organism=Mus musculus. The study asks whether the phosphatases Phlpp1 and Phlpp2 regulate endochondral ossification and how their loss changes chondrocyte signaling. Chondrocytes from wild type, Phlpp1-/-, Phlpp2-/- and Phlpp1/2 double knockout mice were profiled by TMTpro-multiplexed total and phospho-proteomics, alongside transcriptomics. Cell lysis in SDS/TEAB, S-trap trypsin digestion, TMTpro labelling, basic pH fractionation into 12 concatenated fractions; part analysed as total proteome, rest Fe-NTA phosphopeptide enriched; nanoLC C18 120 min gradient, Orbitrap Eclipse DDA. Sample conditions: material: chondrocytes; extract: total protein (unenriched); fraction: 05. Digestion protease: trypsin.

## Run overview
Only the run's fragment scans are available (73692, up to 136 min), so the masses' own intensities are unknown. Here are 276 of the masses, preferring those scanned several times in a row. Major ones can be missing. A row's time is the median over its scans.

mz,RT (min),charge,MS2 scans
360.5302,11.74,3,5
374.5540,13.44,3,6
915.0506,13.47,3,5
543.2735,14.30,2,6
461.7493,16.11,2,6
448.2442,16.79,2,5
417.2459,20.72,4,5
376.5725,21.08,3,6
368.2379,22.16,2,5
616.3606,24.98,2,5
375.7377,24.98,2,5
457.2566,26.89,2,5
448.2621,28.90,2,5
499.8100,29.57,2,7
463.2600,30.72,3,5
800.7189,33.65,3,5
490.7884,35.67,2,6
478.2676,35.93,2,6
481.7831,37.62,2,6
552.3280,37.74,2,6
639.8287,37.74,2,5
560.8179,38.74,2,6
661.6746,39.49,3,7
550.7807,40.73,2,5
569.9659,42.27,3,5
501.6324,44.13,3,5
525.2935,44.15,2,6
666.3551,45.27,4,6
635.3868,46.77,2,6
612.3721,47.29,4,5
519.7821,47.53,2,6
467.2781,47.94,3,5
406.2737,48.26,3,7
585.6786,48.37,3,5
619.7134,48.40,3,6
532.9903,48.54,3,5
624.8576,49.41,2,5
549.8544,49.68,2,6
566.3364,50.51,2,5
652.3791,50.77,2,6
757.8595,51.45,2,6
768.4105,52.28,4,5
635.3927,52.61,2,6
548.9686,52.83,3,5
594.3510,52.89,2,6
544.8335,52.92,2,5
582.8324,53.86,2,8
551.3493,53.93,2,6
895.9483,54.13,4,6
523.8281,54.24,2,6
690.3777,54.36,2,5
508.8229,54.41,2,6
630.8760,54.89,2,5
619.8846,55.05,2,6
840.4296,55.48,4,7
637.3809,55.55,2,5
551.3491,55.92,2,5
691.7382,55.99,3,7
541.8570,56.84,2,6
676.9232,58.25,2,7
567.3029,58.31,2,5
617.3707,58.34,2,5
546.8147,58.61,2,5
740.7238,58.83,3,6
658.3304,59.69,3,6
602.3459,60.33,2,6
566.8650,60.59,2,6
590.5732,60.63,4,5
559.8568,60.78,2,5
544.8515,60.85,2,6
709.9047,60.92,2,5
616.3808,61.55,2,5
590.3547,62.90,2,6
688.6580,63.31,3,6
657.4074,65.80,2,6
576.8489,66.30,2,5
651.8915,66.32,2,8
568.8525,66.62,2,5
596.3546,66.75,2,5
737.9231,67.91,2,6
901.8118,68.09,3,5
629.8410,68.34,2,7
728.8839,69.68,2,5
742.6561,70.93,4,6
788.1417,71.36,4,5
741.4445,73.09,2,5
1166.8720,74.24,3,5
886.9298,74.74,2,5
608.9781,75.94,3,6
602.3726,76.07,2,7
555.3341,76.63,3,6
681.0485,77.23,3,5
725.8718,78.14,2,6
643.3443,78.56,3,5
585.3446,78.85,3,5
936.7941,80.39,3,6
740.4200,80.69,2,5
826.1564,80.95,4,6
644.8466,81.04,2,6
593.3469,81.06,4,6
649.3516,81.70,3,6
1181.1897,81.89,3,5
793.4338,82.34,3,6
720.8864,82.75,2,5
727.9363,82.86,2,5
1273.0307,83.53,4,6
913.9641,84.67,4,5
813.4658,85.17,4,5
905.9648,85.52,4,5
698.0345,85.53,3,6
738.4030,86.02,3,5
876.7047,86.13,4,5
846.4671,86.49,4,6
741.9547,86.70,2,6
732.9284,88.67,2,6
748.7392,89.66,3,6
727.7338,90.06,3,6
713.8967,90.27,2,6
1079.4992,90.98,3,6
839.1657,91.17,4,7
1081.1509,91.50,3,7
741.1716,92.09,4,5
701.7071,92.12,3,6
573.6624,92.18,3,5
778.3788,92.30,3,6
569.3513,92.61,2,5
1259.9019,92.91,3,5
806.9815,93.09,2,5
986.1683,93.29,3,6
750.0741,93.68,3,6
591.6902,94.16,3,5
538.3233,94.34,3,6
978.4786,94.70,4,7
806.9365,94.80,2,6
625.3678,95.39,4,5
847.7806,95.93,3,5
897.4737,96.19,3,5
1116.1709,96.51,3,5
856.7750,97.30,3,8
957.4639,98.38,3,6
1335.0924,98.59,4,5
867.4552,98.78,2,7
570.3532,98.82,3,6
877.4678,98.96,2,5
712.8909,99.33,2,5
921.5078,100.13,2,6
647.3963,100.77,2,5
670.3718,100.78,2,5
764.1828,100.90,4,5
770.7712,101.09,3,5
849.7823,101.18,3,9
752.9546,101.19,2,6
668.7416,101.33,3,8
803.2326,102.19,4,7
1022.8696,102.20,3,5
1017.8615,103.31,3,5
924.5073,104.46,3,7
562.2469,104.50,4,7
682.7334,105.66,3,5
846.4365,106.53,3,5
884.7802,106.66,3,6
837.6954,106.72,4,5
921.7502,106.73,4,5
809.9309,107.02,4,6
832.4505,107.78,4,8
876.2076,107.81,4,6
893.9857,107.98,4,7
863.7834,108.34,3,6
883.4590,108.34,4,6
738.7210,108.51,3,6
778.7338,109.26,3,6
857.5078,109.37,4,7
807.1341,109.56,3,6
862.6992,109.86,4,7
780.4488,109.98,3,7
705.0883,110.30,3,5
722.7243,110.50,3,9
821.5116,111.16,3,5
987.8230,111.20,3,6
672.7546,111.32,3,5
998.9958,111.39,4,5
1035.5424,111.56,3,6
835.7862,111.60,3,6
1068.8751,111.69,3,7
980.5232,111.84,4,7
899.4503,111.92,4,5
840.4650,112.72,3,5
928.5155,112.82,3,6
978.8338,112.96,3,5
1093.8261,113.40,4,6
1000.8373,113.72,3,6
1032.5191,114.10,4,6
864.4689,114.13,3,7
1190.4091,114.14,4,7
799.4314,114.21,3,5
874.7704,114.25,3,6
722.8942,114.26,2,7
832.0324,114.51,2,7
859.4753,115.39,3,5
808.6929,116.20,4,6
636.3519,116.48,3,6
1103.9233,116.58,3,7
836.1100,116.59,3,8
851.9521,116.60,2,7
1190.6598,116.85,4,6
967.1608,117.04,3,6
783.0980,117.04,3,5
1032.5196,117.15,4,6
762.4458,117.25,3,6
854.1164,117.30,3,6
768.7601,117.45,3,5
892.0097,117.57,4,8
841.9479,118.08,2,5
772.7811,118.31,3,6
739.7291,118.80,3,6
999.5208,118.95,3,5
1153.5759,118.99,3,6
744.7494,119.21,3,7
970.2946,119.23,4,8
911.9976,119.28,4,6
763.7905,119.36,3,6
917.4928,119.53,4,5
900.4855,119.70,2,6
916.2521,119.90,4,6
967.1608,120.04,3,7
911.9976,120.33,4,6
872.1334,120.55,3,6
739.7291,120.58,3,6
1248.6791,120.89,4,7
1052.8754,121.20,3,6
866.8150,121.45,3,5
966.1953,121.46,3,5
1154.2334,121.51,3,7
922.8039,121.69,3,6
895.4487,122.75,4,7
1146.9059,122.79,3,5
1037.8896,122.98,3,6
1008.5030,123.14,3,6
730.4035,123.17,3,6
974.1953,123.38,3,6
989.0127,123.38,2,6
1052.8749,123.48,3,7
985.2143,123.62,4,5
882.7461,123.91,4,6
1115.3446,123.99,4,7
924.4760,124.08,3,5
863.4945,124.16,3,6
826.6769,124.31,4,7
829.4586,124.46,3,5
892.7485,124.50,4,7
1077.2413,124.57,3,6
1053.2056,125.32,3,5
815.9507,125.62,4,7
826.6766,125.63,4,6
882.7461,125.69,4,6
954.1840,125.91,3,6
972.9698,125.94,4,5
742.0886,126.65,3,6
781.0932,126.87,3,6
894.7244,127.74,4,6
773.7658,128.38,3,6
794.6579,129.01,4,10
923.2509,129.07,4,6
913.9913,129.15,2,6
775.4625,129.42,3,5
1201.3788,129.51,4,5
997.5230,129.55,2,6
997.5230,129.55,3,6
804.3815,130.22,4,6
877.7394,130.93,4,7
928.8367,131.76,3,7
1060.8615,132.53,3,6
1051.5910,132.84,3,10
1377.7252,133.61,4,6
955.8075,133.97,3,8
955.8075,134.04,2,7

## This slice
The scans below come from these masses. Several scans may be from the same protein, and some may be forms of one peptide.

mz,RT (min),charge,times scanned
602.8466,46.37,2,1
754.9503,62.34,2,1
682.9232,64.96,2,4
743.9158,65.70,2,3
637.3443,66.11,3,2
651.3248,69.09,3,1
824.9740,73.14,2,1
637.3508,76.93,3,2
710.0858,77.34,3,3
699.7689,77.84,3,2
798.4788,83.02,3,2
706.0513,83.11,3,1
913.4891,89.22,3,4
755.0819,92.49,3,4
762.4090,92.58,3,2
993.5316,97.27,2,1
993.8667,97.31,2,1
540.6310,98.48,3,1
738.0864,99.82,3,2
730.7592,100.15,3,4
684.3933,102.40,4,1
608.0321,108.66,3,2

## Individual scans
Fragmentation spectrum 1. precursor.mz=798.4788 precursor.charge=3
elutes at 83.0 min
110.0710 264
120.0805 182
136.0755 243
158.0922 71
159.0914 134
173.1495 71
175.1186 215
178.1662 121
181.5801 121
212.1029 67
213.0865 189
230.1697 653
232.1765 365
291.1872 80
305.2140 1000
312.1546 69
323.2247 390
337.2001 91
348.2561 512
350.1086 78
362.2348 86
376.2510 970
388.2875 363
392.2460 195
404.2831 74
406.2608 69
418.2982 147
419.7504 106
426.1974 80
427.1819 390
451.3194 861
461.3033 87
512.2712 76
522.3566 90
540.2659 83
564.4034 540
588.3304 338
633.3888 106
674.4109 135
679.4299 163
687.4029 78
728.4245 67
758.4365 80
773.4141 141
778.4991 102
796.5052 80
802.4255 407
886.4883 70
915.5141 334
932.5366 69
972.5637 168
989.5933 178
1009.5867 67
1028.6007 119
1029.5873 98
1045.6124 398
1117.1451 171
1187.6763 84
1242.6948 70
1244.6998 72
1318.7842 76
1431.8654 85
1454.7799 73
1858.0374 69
Proposed peptide: [+304.2071]-APDVDIK[+304.2071]GPNVDIK[+304.2071] [99%]
Fragment matches: 451.3194: y1, 564.4034: y2, 679.4299: y3, 778.4991: y4, 989.5933: y6, 796.5052: y9 2+, 1009.5867: y13 2+, 376.2510: b1, 588.3304: b3, 687.4029: b4, 802.4255: b5, 915.5141: b6, 674.4109: b7 2+, 972.5637: y6-NH3, 1028.6007: y7-H2O, 1029.5873: y7-NH3, 348.2561: a1, 312.1546: internal-PDV, 426.1974: internal-PNVD, 427.1819: internal-PDVD, 540.2659: internal-PDVDI, 305.2140: cleaved tag

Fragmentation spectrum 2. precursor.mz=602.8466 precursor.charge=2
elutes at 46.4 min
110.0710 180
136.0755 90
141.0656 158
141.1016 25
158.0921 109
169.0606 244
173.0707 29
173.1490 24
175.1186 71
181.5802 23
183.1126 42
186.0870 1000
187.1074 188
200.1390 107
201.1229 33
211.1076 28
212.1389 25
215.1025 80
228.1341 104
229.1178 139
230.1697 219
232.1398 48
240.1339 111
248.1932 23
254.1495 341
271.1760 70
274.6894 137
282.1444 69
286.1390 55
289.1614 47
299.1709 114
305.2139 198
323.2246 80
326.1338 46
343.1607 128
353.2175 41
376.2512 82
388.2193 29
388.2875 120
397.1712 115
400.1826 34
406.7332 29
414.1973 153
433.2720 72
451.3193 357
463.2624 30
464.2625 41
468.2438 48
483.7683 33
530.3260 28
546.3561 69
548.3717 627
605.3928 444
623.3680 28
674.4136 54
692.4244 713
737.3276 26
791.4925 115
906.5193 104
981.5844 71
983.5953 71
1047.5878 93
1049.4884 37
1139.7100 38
Proposed peptide: ANIDVSGPK[+304.2071] [99%]
Fragment matches: 451.3193: y1, 548.3717: y2, 605.3928: y3, 692.4244: y4, 791.4925: y5, 906.5193: y6, 186.0870: b2, 299.1709: b3, 414.1973: b4, 674.4136: y4-H2O, 169.0606: b2-NH3, 282.1444: b3-NH3, 397.1712: b4-NH3, 158.0921: a2, 271.1760: a3, 187.1074: internal-VS, 200.1390: internal-NI-CO, 201.1229: internal-ID-CO, 215.1025: internal-DV, 228.1341: internal-NI, 229.1178: internal-ID, 343.1607: internal-NID, 305.2139: cleaved tag

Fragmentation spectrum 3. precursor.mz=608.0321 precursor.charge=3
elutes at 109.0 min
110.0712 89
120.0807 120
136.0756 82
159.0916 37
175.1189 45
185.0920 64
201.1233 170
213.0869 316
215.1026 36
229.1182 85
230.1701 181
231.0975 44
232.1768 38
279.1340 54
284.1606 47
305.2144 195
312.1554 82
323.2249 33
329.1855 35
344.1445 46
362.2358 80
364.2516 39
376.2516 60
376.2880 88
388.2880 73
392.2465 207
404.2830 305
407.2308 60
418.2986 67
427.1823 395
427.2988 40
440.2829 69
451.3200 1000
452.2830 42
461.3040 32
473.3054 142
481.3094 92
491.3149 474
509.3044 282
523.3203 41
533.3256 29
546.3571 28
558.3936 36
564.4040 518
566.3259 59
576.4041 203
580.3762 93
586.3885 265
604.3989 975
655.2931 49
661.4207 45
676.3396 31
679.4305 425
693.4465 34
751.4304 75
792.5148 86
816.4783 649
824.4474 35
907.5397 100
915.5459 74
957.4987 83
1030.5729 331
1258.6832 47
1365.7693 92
Proposed peptide: [+304.2071]-VSLPDVDLDLK[+304.2071] [99%]
Fragment matches: 451.3200: y1, 564.4040: y2, 679.4305: y3, 792.5148: y4, 907.5397: y5, 404.2830: b1, 491.3149: b2, 604.3989: b3, 816.4783: b5, 915.5459: b6, 1030.5729: b7, 1258.6832: b9, 661.4207: y3-H2O, 473.3054: b2-H2O, 586.3885: b3-H2O, 376.2880: a1, 576.4041: a3, 185.0920: internal-PD-CO, 201.1233: internal-SL, 213.0869: internal-PD, 215.1026: internal-DV, 229.1182: internal-DL, 312.1554: internal-PDV, 344.1445: internal-DLD, 427.1823: internal-PDVD, 655.2931: internal-PDVDLD, 305.2144: cleaved tag

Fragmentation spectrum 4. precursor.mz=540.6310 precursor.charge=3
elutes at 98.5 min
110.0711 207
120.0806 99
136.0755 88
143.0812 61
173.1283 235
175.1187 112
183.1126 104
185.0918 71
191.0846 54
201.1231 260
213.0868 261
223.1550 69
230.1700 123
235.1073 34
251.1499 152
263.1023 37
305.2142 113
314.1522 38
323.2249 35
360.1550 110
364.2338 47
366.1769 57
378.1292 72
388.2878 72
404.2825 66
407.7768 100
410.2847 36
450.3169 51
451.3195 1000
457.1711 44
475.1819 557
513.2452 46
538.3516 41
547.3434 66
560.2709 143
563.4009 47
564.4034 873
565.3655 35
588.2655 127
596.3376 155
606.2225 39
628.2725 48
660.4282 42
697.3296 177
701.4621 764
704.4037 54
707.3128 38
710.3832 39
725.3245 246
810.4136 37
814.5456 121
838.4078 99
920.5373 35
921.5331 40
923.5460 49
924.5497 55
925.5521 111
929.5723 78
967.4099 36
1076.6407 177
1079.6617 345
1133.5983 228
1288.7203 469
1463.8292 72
Proposed peptide: ISMPDFDLHLK[+304.2071] [99%]
Fragment matches: 451.3195: y1, 564.4034: y2, 701.4621: y3, 814.5456: y4, 407.7768: y4 2+, 929.5723: y5, 1076.6407: y6, 596.3376: y7 2+, 1288.7203: y8, 710.3832: y9 2+, 201.1231: b2, 183.1126: b2-H2O, 314.1522: b3-H2O, 173.1283: a2, 185.0918: internal-PD-CO, 213.0868: internal-PD, 223.1550: internal-LH-CO, 235.1073: internal-DF-CO, 251.1499: internal-LH, 263.1023: internal-DF, 360.1550: internal-PDF, 364.2338: internal-LHL, 366.1769: internal-DLH, 378.1292: internal-DFD, 475.1819: internal-PDFD, 513.2452: internal-FDLH, 588.2655: internal-PDFDL, 725.3245: internal-PDFDLH, 110.0711: H immonium, 120.0806: F immonium, 305.2142: cleaved tag

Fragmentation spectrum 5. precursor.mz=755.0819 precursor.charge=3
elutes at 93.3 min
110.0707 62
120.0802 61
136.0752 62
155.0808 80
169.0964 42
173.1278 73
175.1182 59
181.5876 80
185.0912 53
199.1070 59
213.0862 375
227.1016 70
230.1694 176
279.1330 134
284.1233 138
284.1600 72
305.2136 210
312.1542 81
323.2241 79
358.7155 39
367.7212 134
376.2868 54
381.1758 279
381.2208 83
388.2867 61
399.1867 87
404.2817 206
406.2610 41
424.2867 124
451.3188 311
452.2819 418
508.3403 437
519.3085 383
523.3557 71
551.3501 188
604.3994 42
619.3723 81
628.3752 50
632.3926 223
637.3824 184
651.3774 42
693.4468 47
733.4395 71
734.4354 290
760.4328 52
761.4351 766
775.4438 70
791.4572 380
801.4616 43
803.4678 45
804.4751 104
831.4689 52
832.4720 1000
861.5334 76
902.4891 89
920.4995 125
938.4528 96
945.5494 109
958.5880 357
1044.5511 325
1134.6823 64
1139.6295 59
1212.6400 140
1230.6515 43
Proposed peptide: [+304.2071]-VDIEAPDVSIEGPEGK[+304.2071] [99%]
Fragment matches: 451.3188: y1, 508.3403: y2, 637.3824: y3, 734.4354: y4, 367.7212: y4 2+, 791.4572: y5, 920.4995: y6, 404.2817: b1, 519.3085: b2, 632.3926: b3, 761.4351: b4, 832.4720: b5, 1044.5511: b7, 1230.6515: b9, 619.3723: y3-H2O, 358.7155: y4-H2O 2+, 902.4891: y6-H2O, 1212.6400: b9-H2O, 376.2868: a1, 604.3994: a3, 733.4395: a4, 804.4751: a5, 155.0808: internal-GP, 169.0964: internal-AP, 185.0912: internal-PD-CO, 199.1070: internal-PE-CO, 213.0862: internal-PD, 227.1016: internal-PE, 284.1233: internal-APD, 312.1542: internal-PDV, 399.1867: internal-PDVS, 305.2136: cleaved tag

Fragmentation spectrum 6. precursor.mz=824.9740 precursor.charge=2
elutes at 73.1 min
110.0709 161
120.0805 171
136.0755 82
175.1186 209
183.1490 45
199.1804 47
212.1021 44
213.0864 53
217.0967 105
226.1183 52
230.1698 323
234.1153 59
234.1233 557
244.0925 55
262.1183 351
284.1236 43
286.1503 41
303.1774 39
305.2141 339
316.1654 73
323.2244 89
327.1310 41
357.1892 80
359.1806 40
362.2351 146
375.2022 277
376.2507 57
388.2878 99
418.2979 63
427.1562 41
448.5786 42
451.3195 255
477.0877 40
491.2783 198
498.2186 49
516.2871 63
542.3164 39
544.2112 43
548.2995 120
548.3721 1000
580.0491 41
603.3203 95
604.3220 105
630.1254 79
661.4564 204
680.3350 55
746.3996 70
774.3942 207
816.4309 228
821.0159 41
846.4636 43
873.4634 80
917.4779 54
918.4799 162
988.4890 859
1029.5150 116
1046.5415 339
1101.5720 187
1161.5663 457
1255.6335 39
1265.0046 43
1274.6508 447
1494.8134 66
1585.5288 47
Proposed peptide: [+304.2071]-GEGPEVDIPK[+304.2071] [99%]
Fragment matches: 451.3195: y1, 548.3721: y2, 661.4564: y3, 362.2351: b1, 491.2783: b2, 548.2995: b3, 774.3942: b5, 873.4634: b6, 988.4890: b7, 1101.5720: b8, 542.3164: y7-H2O 2+, 746.3996: a5, 284.1236: internal-EGP, 305.2141: cleaved tag

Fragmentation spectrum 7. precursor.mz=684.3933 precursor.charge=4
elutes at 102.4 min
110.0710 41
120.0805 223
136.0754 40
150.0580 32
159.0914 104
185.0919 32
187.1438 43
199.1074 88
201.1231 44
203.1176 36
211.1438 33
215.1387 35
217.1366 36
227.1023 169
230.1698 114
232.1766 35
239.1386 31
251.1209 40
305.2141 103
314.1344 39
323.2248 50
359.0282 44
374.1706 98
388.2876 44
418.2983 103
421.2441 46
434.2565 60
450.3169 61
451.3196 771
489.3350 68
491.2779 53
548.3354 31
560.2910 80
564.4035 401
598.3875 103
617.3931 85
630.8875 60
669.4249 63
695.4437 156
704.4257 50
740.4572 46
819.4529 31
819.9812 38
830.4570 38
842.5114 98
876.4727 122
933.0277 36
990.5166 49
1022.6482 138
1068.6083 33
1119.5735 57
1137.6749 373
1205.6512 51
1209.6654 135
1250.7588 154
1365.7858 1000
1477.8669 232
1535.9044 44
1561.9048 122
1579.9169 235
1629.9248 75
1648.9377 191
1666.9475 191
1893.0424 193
Proposed peptide: [+304.2071]-EGVK[+304.2071]DIDITSPEFMIK[+304.2071] [99%]
Fragment matches: 451.3196: y1, 564.4035: y2, 695.4437: y3, 842.5114: y4, 1068.6083: y6, 434.2565: b1, 491.2779: b2, 1022.6482: b4, 1137.6749: b5, 1250.7588: b6, 1365.7858: b7, 1579.9169: b9, 1666.9475: b10, 1893.0424: b12, 1561.9048: b9-H2O, 1648.9377: b10-H2O, 185.0919: internal-SP, 187.1438: internal-IT-CO, 199.1074: internal-PE-CO, 215.1387: internal-IT, 227.1023: internal-PE, 314.1344: internal-SPE, 374.1706: internal-PEF, 548.3354: internal-K[+304.2071]D, 704.4257: internal-GVK[+304.2071]D, 120.0805: F immonium, 305.2141: cleaved tag

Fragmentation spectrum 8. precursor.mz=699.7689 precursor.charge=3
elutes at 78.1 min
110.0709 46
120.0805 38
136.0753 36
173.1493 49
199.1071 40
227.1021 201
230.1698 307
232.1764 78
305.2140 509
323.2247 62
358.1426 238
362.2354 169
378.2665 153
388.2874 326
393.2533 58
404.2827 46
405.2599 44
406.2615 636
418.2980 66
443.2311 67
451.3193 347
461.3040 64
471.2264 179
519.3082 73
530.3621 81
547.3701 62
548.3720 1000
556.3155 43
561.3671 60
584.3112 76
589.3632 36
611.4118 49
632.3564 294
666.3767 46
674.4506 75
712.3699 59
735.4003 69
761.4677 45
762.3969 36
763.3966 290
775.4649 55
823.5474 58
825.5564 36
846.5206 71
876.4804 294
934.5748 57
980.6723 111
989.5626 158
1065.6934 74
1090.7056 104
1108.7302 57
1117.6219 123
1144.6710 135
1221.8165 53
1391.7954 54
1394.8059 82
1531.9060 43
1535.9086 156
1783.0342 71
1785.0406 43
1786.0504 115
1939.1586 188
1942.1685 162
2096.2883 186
Proposed peptide: [+304.2071]-TPEMIIQK[+304.2071]PK[+304.2071] [99%]
Fragment matches: 451.3193: y1, 548.3720: y2, 980.6723: y3, 1108.7302: y4, 1221.8165: y5, 611.4118: y5 2+, 846.5206: y9 2+, 406.2615: b1, 632.3564: b3, 763.3966: b4, 876.4804: b5, 989.5626: b6, 1117.6219: b7, 775.4649: b8 2+, 530.3621: y2-H2O, 1531.9060: b8-H2O, 378.2665: a1, 735.4003: a4, 199.1071: internal-PE-CO, 227.1021: internal-PE, 358.1426: internal-PEM, 471.2264: internal-PEMI, 561.3671: internal-QK[+304.2071], 584.3112: internal-PEMII, 674.4506: internal-IQK[+304.2071], 712.3699: internal-PEMIIQ, 305.2140: cleaved tag

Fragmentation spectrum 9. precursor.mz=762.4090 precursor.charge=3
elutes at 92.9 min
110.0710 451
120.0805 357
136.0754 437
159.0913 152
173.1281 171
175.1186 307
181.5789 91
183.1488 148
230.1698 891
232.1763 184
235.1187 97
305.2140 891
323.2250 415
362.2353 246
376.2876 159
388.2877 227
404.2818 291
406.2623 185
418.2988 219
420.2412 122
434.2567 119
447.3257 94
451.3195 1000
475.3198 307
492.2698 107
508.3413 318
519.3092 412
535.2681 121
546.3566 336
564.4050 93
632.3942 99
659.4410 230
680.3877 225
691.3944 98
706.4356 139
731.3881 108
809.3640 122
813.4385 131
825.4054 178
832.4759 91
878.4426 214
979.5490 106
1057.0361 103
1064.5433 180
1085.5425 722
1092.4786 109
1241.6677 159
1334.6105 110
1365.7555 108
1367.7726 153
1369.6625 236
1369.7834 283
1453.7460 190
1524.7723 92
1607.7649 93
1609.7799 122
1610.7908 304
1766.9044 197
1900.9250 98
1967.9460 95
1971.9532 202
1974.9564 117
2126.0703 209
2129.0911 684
Compared with scan 5, this peptide measures about 21.98 Da heavier. Shared peaks include scan 5's b1, b2, b3, b5, y1 and y2. Moved by the same mass: that scan's y5 to 813.4385.
Proposed peptide: [+304.2071]-VDIEAPDVSIEGPEGK[+304.2071] and a sodium ion in place of a proton (+21.982 Da), position not fixed by the fragments [90%]
Fragment matches: 451.3195: y1, 508.3413: y2, 813.4385: y5, 1241.6677: y9, 1453.7460: y11, 1524.7723: y12, 1766.9044: y14, 404.2818: b1, 519.3092: b2, 632.3942: b3, 832.4759: b5, 376.2876: a1, 305.2140: cleaved tag

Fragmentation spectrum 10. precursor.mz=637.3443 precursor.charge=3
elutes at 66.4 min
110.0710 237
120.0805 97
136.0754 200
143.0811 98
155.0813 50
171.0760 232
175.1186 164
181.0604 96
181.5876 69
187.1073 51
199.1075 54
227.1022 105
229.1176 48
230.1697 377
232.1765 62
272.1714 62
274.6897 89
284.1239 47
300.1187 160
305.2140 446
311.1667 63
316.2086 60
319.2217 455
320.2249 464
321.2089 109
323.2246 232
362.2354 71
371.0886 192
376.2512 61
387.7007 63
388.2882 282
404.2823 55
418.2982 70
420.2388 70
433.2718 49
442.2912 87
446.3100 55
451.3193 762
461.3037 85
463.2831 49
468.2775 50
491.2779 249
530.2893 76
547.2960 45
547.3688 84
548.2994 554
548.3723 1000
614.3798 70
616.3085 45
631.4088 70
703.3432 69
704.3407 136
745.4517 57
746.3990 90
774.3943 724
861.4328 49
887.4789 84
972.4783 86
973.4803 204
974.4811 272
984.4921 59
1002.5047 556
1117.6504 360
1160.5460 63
Proposed peptide: [+304.2071]-GEGPELDVNM[+15.9949]PK[+304.2071] [99%]
Fragment matches: 451.3193: y1, 548.3723: y2, 274.6897: y2 2+, 362.2354: b1, 491.2779: b2, 548.2994: b3, 774.3943: b5, 887.4789: b6, 1002.5047: b7, 631.4088: y3-CH4SO, 745.4517: y4-CH4SO, 530.2893: b3-H2O, 984.4921: b7-H2O, 463.2831: a2, 746.3990: a5, 284.1239: internal-EGP, 305.2140: cleaved tag

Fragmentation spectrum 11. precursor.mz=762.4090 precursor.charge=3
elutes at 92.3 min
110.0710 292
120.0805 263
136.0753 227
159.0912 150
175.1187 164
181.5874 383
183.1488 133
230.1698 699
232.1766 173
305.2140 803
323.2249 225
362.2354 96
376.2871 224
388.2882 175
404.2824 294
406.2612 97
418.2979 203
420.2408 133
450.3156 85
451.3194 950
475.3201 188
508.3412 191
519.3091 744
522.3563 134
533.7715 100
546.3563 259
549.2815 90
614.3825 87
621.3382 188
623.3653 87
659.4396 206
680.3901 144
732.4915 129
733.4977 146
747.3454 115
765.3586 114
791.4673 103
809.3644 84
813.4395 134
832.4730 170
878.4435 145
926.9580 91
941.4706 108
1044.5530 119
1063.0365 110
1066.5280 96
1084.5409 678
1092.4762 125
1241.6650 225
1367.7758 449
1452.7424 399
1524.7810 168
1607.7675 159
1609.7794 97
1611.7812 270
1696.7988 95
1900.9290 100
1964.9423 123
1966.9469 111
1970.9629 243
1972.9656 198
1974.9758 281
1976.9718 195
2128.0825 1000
Same precursor as scan 9. A modification may sit on another residue here, which would move the fragments between the two sites. Shared peaks include that scan's b1, b2, b5, y1, y2, y9 and y12.
Proposed peptide: [+304.2071]-VDIEAPDVSIEGPEGK[+304.2071] + a sodium ion in place of a proton (+21.982 Da) (site open) [90%]
Fragment matches: 451.3194: y1, 508.3412: y2, 1241.6650: y9, 621.3382: y9 2+, 1524.7810: y12, 941.4706: y15 2+, 404.2824: b1, 519.3091: b2, 832.4730: b5, 1044.5530: b7, 614.3825: b3-H2O, 376.2871: a1, 305.2140: cleaved tag

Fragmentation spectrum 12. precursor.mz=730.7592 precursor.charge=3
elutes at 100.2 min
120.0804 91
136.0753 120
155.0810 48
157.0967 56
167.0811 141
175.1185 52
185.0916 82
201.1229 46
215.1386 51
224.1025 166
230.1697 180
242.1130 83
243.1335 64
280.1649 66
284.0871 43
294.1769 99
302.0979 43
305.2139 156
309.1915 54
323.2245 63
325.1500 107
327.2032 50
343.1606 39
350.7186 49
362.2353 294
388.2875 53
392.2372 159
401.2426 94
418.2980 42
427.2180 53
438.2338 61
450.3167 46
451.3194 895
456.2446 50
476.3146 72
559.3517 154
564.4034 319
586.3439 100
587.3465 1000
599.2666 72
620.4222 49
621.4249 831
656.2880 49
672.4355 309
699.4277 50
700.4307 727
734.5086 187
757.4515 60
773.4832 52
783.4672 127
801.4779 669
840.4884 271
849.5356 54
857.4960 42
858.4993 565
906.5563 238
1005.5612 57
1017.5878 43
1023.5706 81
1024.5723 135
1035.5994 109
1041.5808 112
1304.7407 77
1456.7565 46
Proposed peptide: [+304.2071]-GPQITGPSLEGDLGLK[+304.2071] [99%]
Fragment matches: 451.3194: y1, 564.4034: y2, 621.4249: y3, 734.5086: y4, 849.5356: y5, 906.5563: y6, 1035.5994: y7, 362.2353: b1, 587.3465: b3, 700.4307: b4, 801.4779: b5, 858.4993: b6, 1456.7565: b12, 1017.5878: y7-H2O, 857.4960: y14-H2O 2+, 783.4672: b5-H2O, 840.4884: b6-H2O, 1024.5723: b8-H2O, 559.3517: a3, 672.4355: a4, 773.4832: a5, 155.0810: internal-GP, 157.0967: internal-PS-CO, 167.0811: internal-PS-H2O, 185.0916: internal-PS, 201.1229: internal-SL, 215.1386: internal-IT, 224.1025: internal-GPS-H2O, 242.1130: internal-GPS, 243.1335: internal-LE, 284.0871: internal-EGD-H2O, 302.0979: internal-EGD, 343.1606: internal-TGPS, 427.2180: internal-PSLE, 599.2666: internal-PSLEGD, 305.2139: cleaved tag

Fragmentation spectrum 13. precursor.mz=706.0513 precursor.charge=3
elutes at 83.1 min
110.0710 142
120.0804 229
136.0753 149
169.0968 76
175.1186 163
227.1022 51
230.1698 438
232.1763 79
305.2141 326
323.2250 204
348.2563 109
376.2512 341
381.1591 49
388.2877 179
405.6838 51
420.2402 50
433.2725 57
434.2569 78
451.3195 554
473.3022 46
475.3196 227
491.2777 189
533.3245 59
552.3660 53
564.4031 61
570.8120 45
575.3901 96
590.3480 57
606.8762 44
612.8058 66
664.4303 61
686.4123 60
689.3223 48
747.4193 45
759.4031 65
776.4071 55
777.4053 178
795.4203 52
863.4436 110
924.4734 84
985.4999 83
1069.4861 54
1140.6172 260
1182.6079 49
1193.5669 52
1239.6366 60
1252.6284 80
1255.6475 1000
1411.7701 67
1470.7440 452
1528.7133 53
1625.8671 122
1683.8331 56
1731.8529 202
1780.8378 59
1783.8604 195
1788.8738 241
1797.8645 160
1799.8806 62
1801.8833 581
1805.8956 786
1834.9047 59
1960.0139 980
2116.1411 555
Proposed peptide: [+304.2071]-ADVDASLPEVEGGVK[+304.2071] with a sodium ion in place of a proton (+21.982 Da); the site is not settled [90%]
Fragment matches: 451.3195: y1, 664.4303: y4, 1140.6172: y8, 570.8120: y8 2+, 1411.7701: y11, 1625.8671: y13, 376.2512: b1, 491.2777: b2, 590.3480: b3, 776.4071: b5, 863.4436: b6, 348.2563: a1, 2116.1411: prec, 305.2141: cleaved tag

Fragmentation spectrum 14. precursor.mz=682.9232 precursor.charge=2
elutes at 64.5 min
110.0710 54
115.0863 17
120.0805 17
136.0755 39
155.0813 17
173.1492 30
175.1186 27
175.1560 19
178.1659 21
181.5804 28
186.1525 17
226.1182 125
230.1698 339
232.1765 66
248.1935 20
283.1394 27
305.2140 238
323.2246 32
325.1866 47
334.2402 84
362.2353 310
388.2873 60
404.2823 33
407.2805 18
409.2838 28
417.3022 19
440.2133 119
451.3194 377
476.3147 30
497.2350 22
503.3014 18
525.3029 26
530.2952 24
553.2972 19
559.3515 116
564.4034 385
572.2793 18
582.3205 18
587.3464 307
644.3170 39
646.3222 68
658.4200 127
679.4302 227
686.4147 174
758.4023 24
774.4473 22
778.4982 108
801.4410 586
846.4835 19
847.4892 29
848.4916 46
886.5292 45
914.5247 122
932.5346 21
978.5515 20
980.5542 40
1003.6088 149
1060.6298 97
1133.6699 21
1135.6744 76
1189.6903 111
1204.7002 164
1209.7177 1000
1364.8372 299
Proposed peptide: [+304.2071]-GPQVDIK[+304.2071] [95%]
Fragment matches: 451.3194: y1, 564.4034: y2, 679.4302: y3, 778.4982: y4, 1003.6088: y6, 362.2353: b1, 587.3464: b3, 686.4147: b4, 801.4410: b5, 914.5247: b6, 334.2402: a1, 559.3515: a3, 658.4200: a4, 886.5292: a6, 1364.8372: prec, 226.1182: internal-PQ, 325.1866: internal-PQV, 440.2133: internal-PQVD, 553.2972: internal-PQVDI, 305.2140: cleaved tag

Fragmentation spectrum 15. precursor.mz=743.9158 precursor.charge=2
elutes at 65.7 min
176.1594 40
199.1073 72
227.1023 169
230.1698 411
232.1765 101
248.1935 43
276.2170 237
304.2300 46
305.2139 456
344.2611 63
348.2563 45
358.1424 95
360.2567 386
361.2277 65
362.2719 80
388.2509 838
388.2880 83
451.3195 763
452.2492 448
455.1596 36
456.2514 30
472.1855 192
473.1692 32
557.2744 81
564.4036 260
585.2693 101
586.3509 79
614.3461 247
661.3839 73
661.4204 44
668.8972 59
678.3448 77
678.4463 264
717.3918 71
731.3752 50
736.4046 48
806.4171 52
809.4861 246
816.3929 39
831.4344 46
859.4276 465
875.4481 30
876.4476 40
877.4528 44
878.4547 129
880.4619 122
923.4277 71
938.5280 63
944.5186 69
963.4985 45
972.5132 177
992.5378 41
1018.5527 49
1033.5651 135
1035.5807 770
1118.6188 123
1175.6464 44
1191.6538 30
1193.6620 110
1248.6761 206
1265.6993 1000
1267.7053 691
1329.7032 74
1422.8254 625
Proposed peptide: [+304.2071]-M[+15.9949]PEMNIK[+304.2071] [99%]
Fragment matches: 451.3195: y1, 564.4036: y2, 678.4463: y3, 809.4861: y4, 938.5280: y5, 1035.5807: y6, 452.2492: b1, 678.3448: b3, 923.4277: b5, 661.4204: y3-NH3, 1018.5527: y6-NH3, 614.3461: b3-CH4SO, 859.4276: b5-CH4SO, 972.5132: b6-CH4SO, 358.1424: internal-PEM, 472.1855: internal-PEMN, 585.2693: internal-PEMNI, 305.2139: cleaved tag

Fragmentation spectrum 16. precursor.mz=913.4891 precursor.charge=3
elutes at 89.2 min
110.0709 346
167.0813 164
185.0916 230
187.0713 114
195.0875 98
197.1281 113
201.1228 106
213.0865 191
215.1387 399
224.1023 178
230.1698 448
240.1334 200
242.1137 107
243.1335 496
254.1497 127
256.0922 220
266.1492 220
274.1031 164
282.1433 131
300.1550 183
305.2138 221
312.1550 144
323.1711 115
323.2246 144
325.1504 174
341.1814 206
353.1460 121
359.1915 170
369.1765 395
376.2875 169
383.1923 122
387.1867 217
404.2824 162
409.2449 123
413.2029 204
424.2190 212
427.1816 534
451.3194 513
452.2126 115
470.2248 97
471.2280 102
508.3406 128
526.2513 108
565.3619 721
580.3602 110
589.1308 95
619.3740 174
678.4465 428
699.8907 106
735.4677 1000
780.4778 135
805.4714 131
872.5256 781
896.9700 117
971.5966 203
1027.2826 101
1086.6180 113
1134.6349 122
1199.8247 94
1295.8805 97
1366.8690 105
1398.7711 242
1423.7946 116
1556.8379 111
Proposed peptide: IEGSITGPSVEIGTPDVDVHGLGGK[+304.2071] [90%]
Fragment matches: 451.3194: y1, 508.3406: y2, 565.3619: y3, 678.4465: y4, 735.4677: y5, 872.5256: y6, 971.5966: y7, 1086.6180: y8, 243.1335: b2, 300.1550: b3, 387.1867: b4, 282.1433: b3-H2O, 369.1765: b4-H2O, 215.1387: a2, 359.1915: a4, 167.0813: internal-PS-H2O, 185.0916: internal-PS, 187.0713: internal-EG, 195.0875: internal-HG, 201.1228: internal-SI, 213.0865: internal-PD, 224.1023: internal-GPS-H2O, 242.1137: internal-GPS, 256.0922: internal-EGS-H2O, 274.1031: internal-EGS, 312.1550: internal-PDV, 341.1814: internal-GPSV, 413.2029: internal-PSVE, 427.1816: internal-PDVD, 526.2513: internal-PDVDV, 110.0709: H immonium, 305.2138: cleaved tag

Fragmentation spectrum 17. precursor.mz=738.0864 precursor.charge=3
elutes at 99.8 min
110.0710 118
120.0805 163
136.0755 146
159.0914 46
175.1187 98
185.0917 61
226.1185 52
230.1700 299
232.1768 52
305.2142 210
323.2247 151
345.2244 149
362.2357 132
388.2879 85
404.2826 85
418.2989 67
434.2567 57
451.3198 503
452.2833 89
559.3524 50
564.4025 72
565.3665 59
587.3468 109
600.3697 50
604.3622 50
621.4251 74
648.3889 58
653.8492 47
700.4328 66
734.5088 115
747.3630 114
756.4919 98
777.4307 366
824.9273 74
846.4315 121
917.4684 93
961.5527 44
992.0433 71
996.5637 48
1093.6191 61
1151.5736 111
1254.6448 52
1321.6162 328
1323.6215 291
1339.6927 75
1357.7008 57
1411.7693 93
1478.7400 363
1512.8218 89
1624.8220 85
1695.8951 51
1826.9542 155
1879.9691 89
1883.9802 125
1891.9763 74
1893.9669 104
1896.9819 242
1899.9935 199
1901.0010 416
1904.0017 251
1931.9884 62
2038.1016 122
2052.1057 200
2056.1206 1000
Compared with scan 12, the neutral mass is about 21.98 Da heavier. The peaks in common include that scan's b1, b3, b4, y1, y2, y3 and y4. Shifted by that mass: that scan's b12 to 1478.7400.
Proposed peptide: [+304.2071]-GPQITGPSLEGDLGLK[+304.2071] + a sodium ion in place of a proton (+21.982 Da) (site open) [90%]
Fragment matches: 451.3198: y1, 564.4025: y2, 621.4251: y3, 734.5088: y4, 1411.7693: y11, 1512.8218: y12, 362.2357: b1, 587.3468: b3, 700.4328: b4, 1478.7400: b12, 559.3524: a3, 305.2142: cleaved tag

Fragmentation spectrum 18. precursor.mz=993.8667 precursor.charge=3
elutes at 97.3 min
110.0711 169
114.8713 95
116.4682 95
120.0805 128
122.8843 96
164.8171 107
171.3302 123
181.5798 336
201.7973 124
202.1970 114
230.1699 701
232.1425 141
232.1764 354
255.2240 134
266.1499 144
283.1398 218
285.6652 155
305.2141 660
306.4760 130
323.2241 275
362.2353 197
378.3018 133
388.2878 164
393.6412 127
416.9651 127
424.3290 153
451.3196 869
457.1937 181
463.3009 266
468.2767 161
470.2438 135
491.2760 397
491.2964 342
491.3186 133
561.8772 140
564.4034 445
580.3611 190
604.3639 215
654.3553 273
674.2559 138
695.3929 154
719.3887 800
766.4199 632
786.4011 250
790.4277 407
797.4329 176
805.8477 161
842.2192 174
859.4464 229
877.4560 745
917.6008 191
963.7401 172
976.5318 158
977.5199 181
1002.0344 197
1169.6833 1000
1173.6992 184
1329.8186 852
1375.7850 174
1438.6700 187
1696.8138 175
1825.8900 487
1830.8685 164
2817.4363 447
Proposed peptide: [+304.2071]-GEIDASVPEMEADLRGPQVDIK[+304.2071] picked at isotope +2 [90%]
Fragment matches: 451.3196: y1, 564.4034: y2, 1329.8186: y9, 362.2353: b1, 491.2760: b2, 604.3639: b3, 719.3887: b4, 790.4277: b5, 877.4560: b6, 976.5318: b7, 859.4464: b6-H2O, 283.1398: internal-GPQ, 305.2141: cleaved tag

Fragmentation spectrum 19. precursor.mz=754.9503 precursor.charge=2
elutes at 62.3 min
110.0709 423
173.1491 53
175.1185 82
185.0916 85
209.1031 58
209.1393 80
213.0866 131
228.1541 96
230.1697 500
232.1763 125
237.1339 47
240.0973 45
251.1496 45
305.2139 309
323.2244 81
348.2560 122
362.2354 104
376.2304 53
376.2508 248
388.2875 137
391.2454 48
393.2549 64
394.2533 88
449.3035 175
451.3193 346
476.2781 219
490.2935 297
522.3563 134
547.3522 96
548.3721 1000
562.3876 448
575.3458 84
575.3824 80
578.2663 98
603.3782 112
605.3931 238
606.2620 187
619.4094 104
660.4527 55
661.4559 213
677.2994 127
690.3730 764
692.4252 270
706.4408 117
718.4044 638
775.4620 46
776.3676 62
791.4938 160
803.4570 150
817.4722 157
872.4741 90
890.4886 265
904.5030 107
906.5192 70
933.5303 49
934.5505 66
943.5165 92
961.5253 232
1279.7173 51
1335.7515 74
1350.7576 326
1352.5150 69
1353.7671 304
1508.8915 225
Compared with scan 2, the neutral mass is about 304.21 Da heavier. Recurring here: that scan's y1, y2, y3, y4, y5 and y6. Shifted by that mass: scan 2's b2 to 490.2935, b3 to 603.3782, b4 to 718.4044.
Proposed peptide: [+304.2071]-ANIDVSGPK[+304.2071] [99%]
Fragment matches: 451.3193: y1, 548.3721: y2, 605.3931: y3, 692.4252: y4, 791.4938: y5, 906.5192: y6, 376.2508: b1, 490.2935: b2, 603.3782: b3, 718.4044: b4, 817.4722: b5, 904.5030: b6, 961.5253: b7, 943.5165: b7-H2O, 348.2560: a1, 575.3824: a3, 933.5303: a7, 1508.8915: prec, 305.2139: cleaved tag

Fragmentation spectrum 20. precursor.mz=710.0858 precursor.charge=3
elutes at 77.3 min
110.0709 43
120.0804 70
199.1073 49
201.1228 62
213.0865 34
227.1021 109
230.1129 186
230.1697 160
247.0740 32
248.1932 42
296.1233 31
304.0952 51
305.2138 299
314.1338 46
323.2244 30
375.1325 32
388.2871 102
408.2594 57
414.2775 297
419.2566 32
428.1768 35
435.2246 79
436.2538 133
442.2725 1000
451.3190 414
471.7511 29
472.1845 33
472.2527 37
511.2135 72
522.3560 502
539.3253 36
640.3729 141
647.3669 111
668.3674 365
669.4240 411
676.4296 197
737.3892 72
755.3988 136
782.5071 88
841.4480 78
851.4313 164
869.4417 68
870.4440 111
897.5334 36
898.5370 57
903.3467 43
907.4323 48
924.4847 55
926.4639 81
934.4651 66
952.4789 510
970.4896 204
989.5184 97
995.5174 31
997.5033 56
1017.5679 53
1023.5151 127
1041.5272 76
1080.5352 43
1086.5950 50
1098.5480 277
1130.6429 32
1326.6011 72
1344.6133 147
Proposed peptide: [+304.2071]-MPEMNIK[+304.2071]PQK[+304.2071] [90%]
Fragment matches: 451.3190: y1, 676.4296: y3, 436.2538: b1, 907.4323: b5, 408.2594: a1, 305.2138: cleaved tag
Probable co-eluting peptide: [+304.2071]-HPESNTAGMDIFAK[+304.2071], charge 3, m/z 709.38; its peaks: 522.3560: y2, 539.3253: b2, 668.3674: b3, 669.4240: y3, 755.3988: b4, 782.5071: y4, 869.4417: b5, 897.5334: y5, 970.4896: b6, 1041.5272: b7, 1098.5480: b8, 1344.6133: b10

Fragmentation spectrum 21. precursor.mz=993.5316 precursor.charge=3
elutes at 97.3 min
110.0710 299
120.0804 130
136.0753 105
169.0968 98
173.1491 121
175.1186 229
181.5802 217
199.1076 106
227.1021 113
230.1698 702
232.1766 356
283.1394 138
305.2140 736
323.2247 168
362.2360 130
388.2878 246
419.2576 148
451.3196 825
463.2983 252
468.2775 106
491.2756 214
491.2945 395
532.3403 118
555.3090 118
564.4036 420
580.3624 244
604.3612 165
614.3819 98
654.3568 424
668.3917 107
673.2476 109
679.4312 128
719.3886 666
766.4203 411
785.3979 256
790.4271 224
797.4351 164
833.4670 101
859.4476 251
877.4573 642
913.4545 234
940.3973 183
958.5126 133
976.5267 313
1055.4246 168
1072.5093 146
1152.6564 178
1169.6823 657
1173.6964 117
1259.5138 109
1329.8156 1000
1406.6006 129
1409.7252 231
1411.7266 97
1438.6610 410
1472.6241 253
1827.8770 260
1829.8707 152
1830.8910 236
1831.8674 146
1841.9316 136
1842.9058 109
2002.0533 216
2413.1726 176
Proposed peptide: [+304.2071]-GEIDASVPEMEADLRGPQVDIK[+304.2071] picked at isotope +1 [99%]
Fragment matches: 451.3196: y1, 564.4036: y2, 679.4312: y3, 1329.8156: y9, 2002.0533: y15, 362.2360: b1, 491.2756: b2, 604.3612: b3, 719.3886: b4, 790.4271: b5, 877.4573: b6, 976.5267: b7, 859.4476: b6-H2O, 958.5126: b7-H2O, 283.1394: internal-GPQ, 673.2476: internal-PEMEAD, 305.2140: cleaved tag

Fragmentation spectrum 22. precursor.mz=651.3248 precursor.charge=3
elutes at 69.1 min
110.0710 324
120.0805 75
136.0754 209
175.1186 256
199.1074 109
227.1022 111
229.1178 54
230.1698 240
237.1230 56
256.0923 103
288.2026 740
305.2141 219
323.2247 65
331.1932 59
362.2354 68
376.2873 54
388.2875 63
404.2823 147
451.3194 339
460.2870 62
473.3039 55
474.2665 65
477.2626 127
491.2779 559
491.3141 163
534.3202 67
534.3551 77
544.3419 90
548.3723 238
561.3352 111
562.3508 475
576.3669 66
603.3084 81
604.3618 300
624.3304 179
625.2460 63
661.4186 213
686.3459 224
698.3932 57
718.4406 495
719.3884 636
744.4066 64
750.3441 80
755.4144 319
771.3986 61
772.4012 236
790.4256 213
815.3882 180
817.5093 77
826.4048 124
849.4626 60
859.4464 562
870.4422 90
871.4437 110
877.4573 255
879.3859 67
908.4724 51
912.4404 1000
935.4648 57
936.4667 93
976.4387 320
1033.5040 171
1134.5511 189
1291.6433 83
Proposed peptide: [+304.2071]-GEIDASVPEM[+15.9949]EADLR [99%]
Fragment matches: 175.1186: y1, 288.2026: y2, 474.2665: y4, 603.3084: y5, 750.3441: y6, 879.3859: y7, 976.4387: y8, 362.2354: b1, 491.2779: b2, 604.3618: b3, 719.3884: b4, 790.4256: b5, 877.4573: b6, 686.3459: y6-CH4SO, 815.3882: y7-CH4SO, 912.4404: y8-CH4SO, 859.4464: b6-H2O, 576.3669: a3, 849.4626: a6, 305.2141: cleaved tag

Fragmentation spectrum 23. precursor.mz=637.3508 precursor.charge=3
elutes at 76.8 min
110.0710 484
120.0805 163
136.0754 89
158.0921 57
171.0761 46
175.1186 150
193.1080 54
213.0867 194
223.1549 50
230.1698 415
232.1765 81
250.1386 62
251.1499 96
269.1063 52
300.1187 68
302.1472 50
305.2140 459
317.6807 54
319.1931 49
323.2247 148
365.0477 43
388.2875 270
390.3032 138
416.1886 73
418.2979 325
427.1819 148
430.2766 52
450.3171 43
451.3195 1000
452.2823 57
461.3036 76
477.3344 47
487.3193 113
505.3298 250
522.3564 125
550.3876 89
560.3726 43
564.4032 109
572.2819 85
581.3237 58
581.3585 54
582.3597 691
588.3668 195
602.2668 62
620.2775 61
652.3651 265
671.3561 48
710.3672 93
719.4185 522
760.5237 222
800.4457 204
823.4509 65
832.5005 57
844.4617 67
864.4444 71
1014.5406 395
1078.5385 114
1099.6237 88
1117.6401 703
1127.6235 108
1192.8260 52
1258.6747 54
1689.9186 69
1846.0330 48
Proposed peptide: [+304.2071]-ISM[+15.9949]PDVDLHMK[+304.2071] [99%]
Fragment matches: 451.3195: y1, 582.3597: y2, 719.4185: y3, 832.5005: y4, 1258.6747: y8, 418.2979: b1, 505.3298: b2, 652.3651: b3, 864.4444: b5, 1078.5385: b7, 487.3193: b2-H2O, 588.3668: b3-CH4SO, 800.4457: b5-CH4SO, 1014.5406: b7-CH4SO, 1127.6235: b8-CH4SO, 390.3032: a1, 477.3344: a2, 213.0867: internal-PD, 223.1549: internal-LH-CO, 251.1499: internal-LH, 269.1063: internal-HM, 427.1819: internal-PDVD, 110.0710: H immonium, 305.2140: cleaved tag

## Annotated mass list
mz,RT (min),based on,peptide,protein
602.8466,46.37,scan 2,ANIDVSGPK[+304.2071],Ahnak
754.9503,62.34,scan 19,[+304.2071]-ANIDVSGPK[+304.2071],Ahnak
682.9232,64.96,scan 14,[+304.2071]-GPQVDIK[+304.2071],Ahnak
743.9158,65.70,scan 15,[+304.2071]-M[+15.9949]PEMNIK[+304.2071],Ahnak
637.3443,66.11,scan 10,[+304.2071]-GEGPELDVNM[+15.9949]PK[+304.2071],Ahnak
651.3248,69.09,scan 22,[+304.2071]-GEIDASVPEM[+15.9949]EADLR,Ahnak
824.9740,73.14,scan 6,[+304.2071]-GEGPEVDIPK[+304.2071],Ahnak
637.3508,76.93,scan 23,[+304.2071]-ISM[+15.9949]PDVDLHMK[+304.2071],Ahnak
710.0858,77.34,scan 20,[+304.2071]-MPEMNIK[+304.2071]PQK[+304.2071],Ahnak
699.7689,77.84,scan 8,[+304.2071]-TPEMIIQK[+304.2071]PK[+304.2071],Ahnak
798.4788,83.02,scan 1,[+304.2071]-APDVDIK[+304.2071]GPNVDIK[+304.2071],Ahnak
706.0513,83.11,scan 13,"[+304.2071]-ADVDASLPEVEGGVK[+304.2071], carrying a sodium ion in place of a proton (+21.982 Da) at an undetermined site",Ahnak
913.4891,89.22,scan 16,IEGSITGPSVEIGTPDVDVHGLGGK[+304.2071],Ahnak
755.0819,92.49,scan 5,[+304.2071]-VDIEAPDVSIEGPEGK[+304.2071],Ahnak
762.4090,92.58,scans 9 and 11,[+304.2071]-VDIEAPDVSIEGPEGK[+304.2071] with a sodium ion in place of a proton (+21.982 Da) (unlocalised),Ahnak
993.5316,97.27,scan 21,[+304.2071]-GEIDASVPEMEADLRGPQVDIK[+304.2071] picked at isotope +1,Ahnak
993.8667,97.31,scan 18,[+304.2071]-GEIDASVPEMEADLRGPQVDIK[+304.2071] picked at isotope +2,Ahnak
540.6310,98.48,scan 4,ISMPDFDLHLK[+304.2071],Ahnak
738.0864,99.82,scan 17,"[+304.2071]-GPQITGPSLEGDLGLK[+304.2071] and a sodium ion in place of a proton (+21.982 Da), position not fixed by the fragments",Ahnak
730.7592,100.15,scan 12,[+304.2071]-GPQITGPSLEGDLGLK[+304.2071],Ahnak
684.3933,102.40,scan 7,[+304.2071]-EGVK[+304.2071]DIDITSPEFMIK[+304.2071],Ahnak
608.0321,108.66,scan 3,[+304.2071]-VSLPDVDLDLK[+304.2071],Ahnak

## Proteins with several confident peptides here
- Scans 1, 2, 3, 4, 5, 6, 7, 8, 9, 10, 11, 12, 13, 14, 15, 16, 17, 18, 19, 20, 21, 22 and 23: 18 peptides of AHNAK nucleoprotein (Ahnak, E9Q616). These scans cover residues 169-184, 378-393, 410-434, 496-505, 935-941, 945-955, 1012-1023, 1066-1076, 1097-1110, 1413-1428, 1462-1476, 1520-1538, 1562-1571, 1909-1930 and 2437-2447 of its 5656 residues.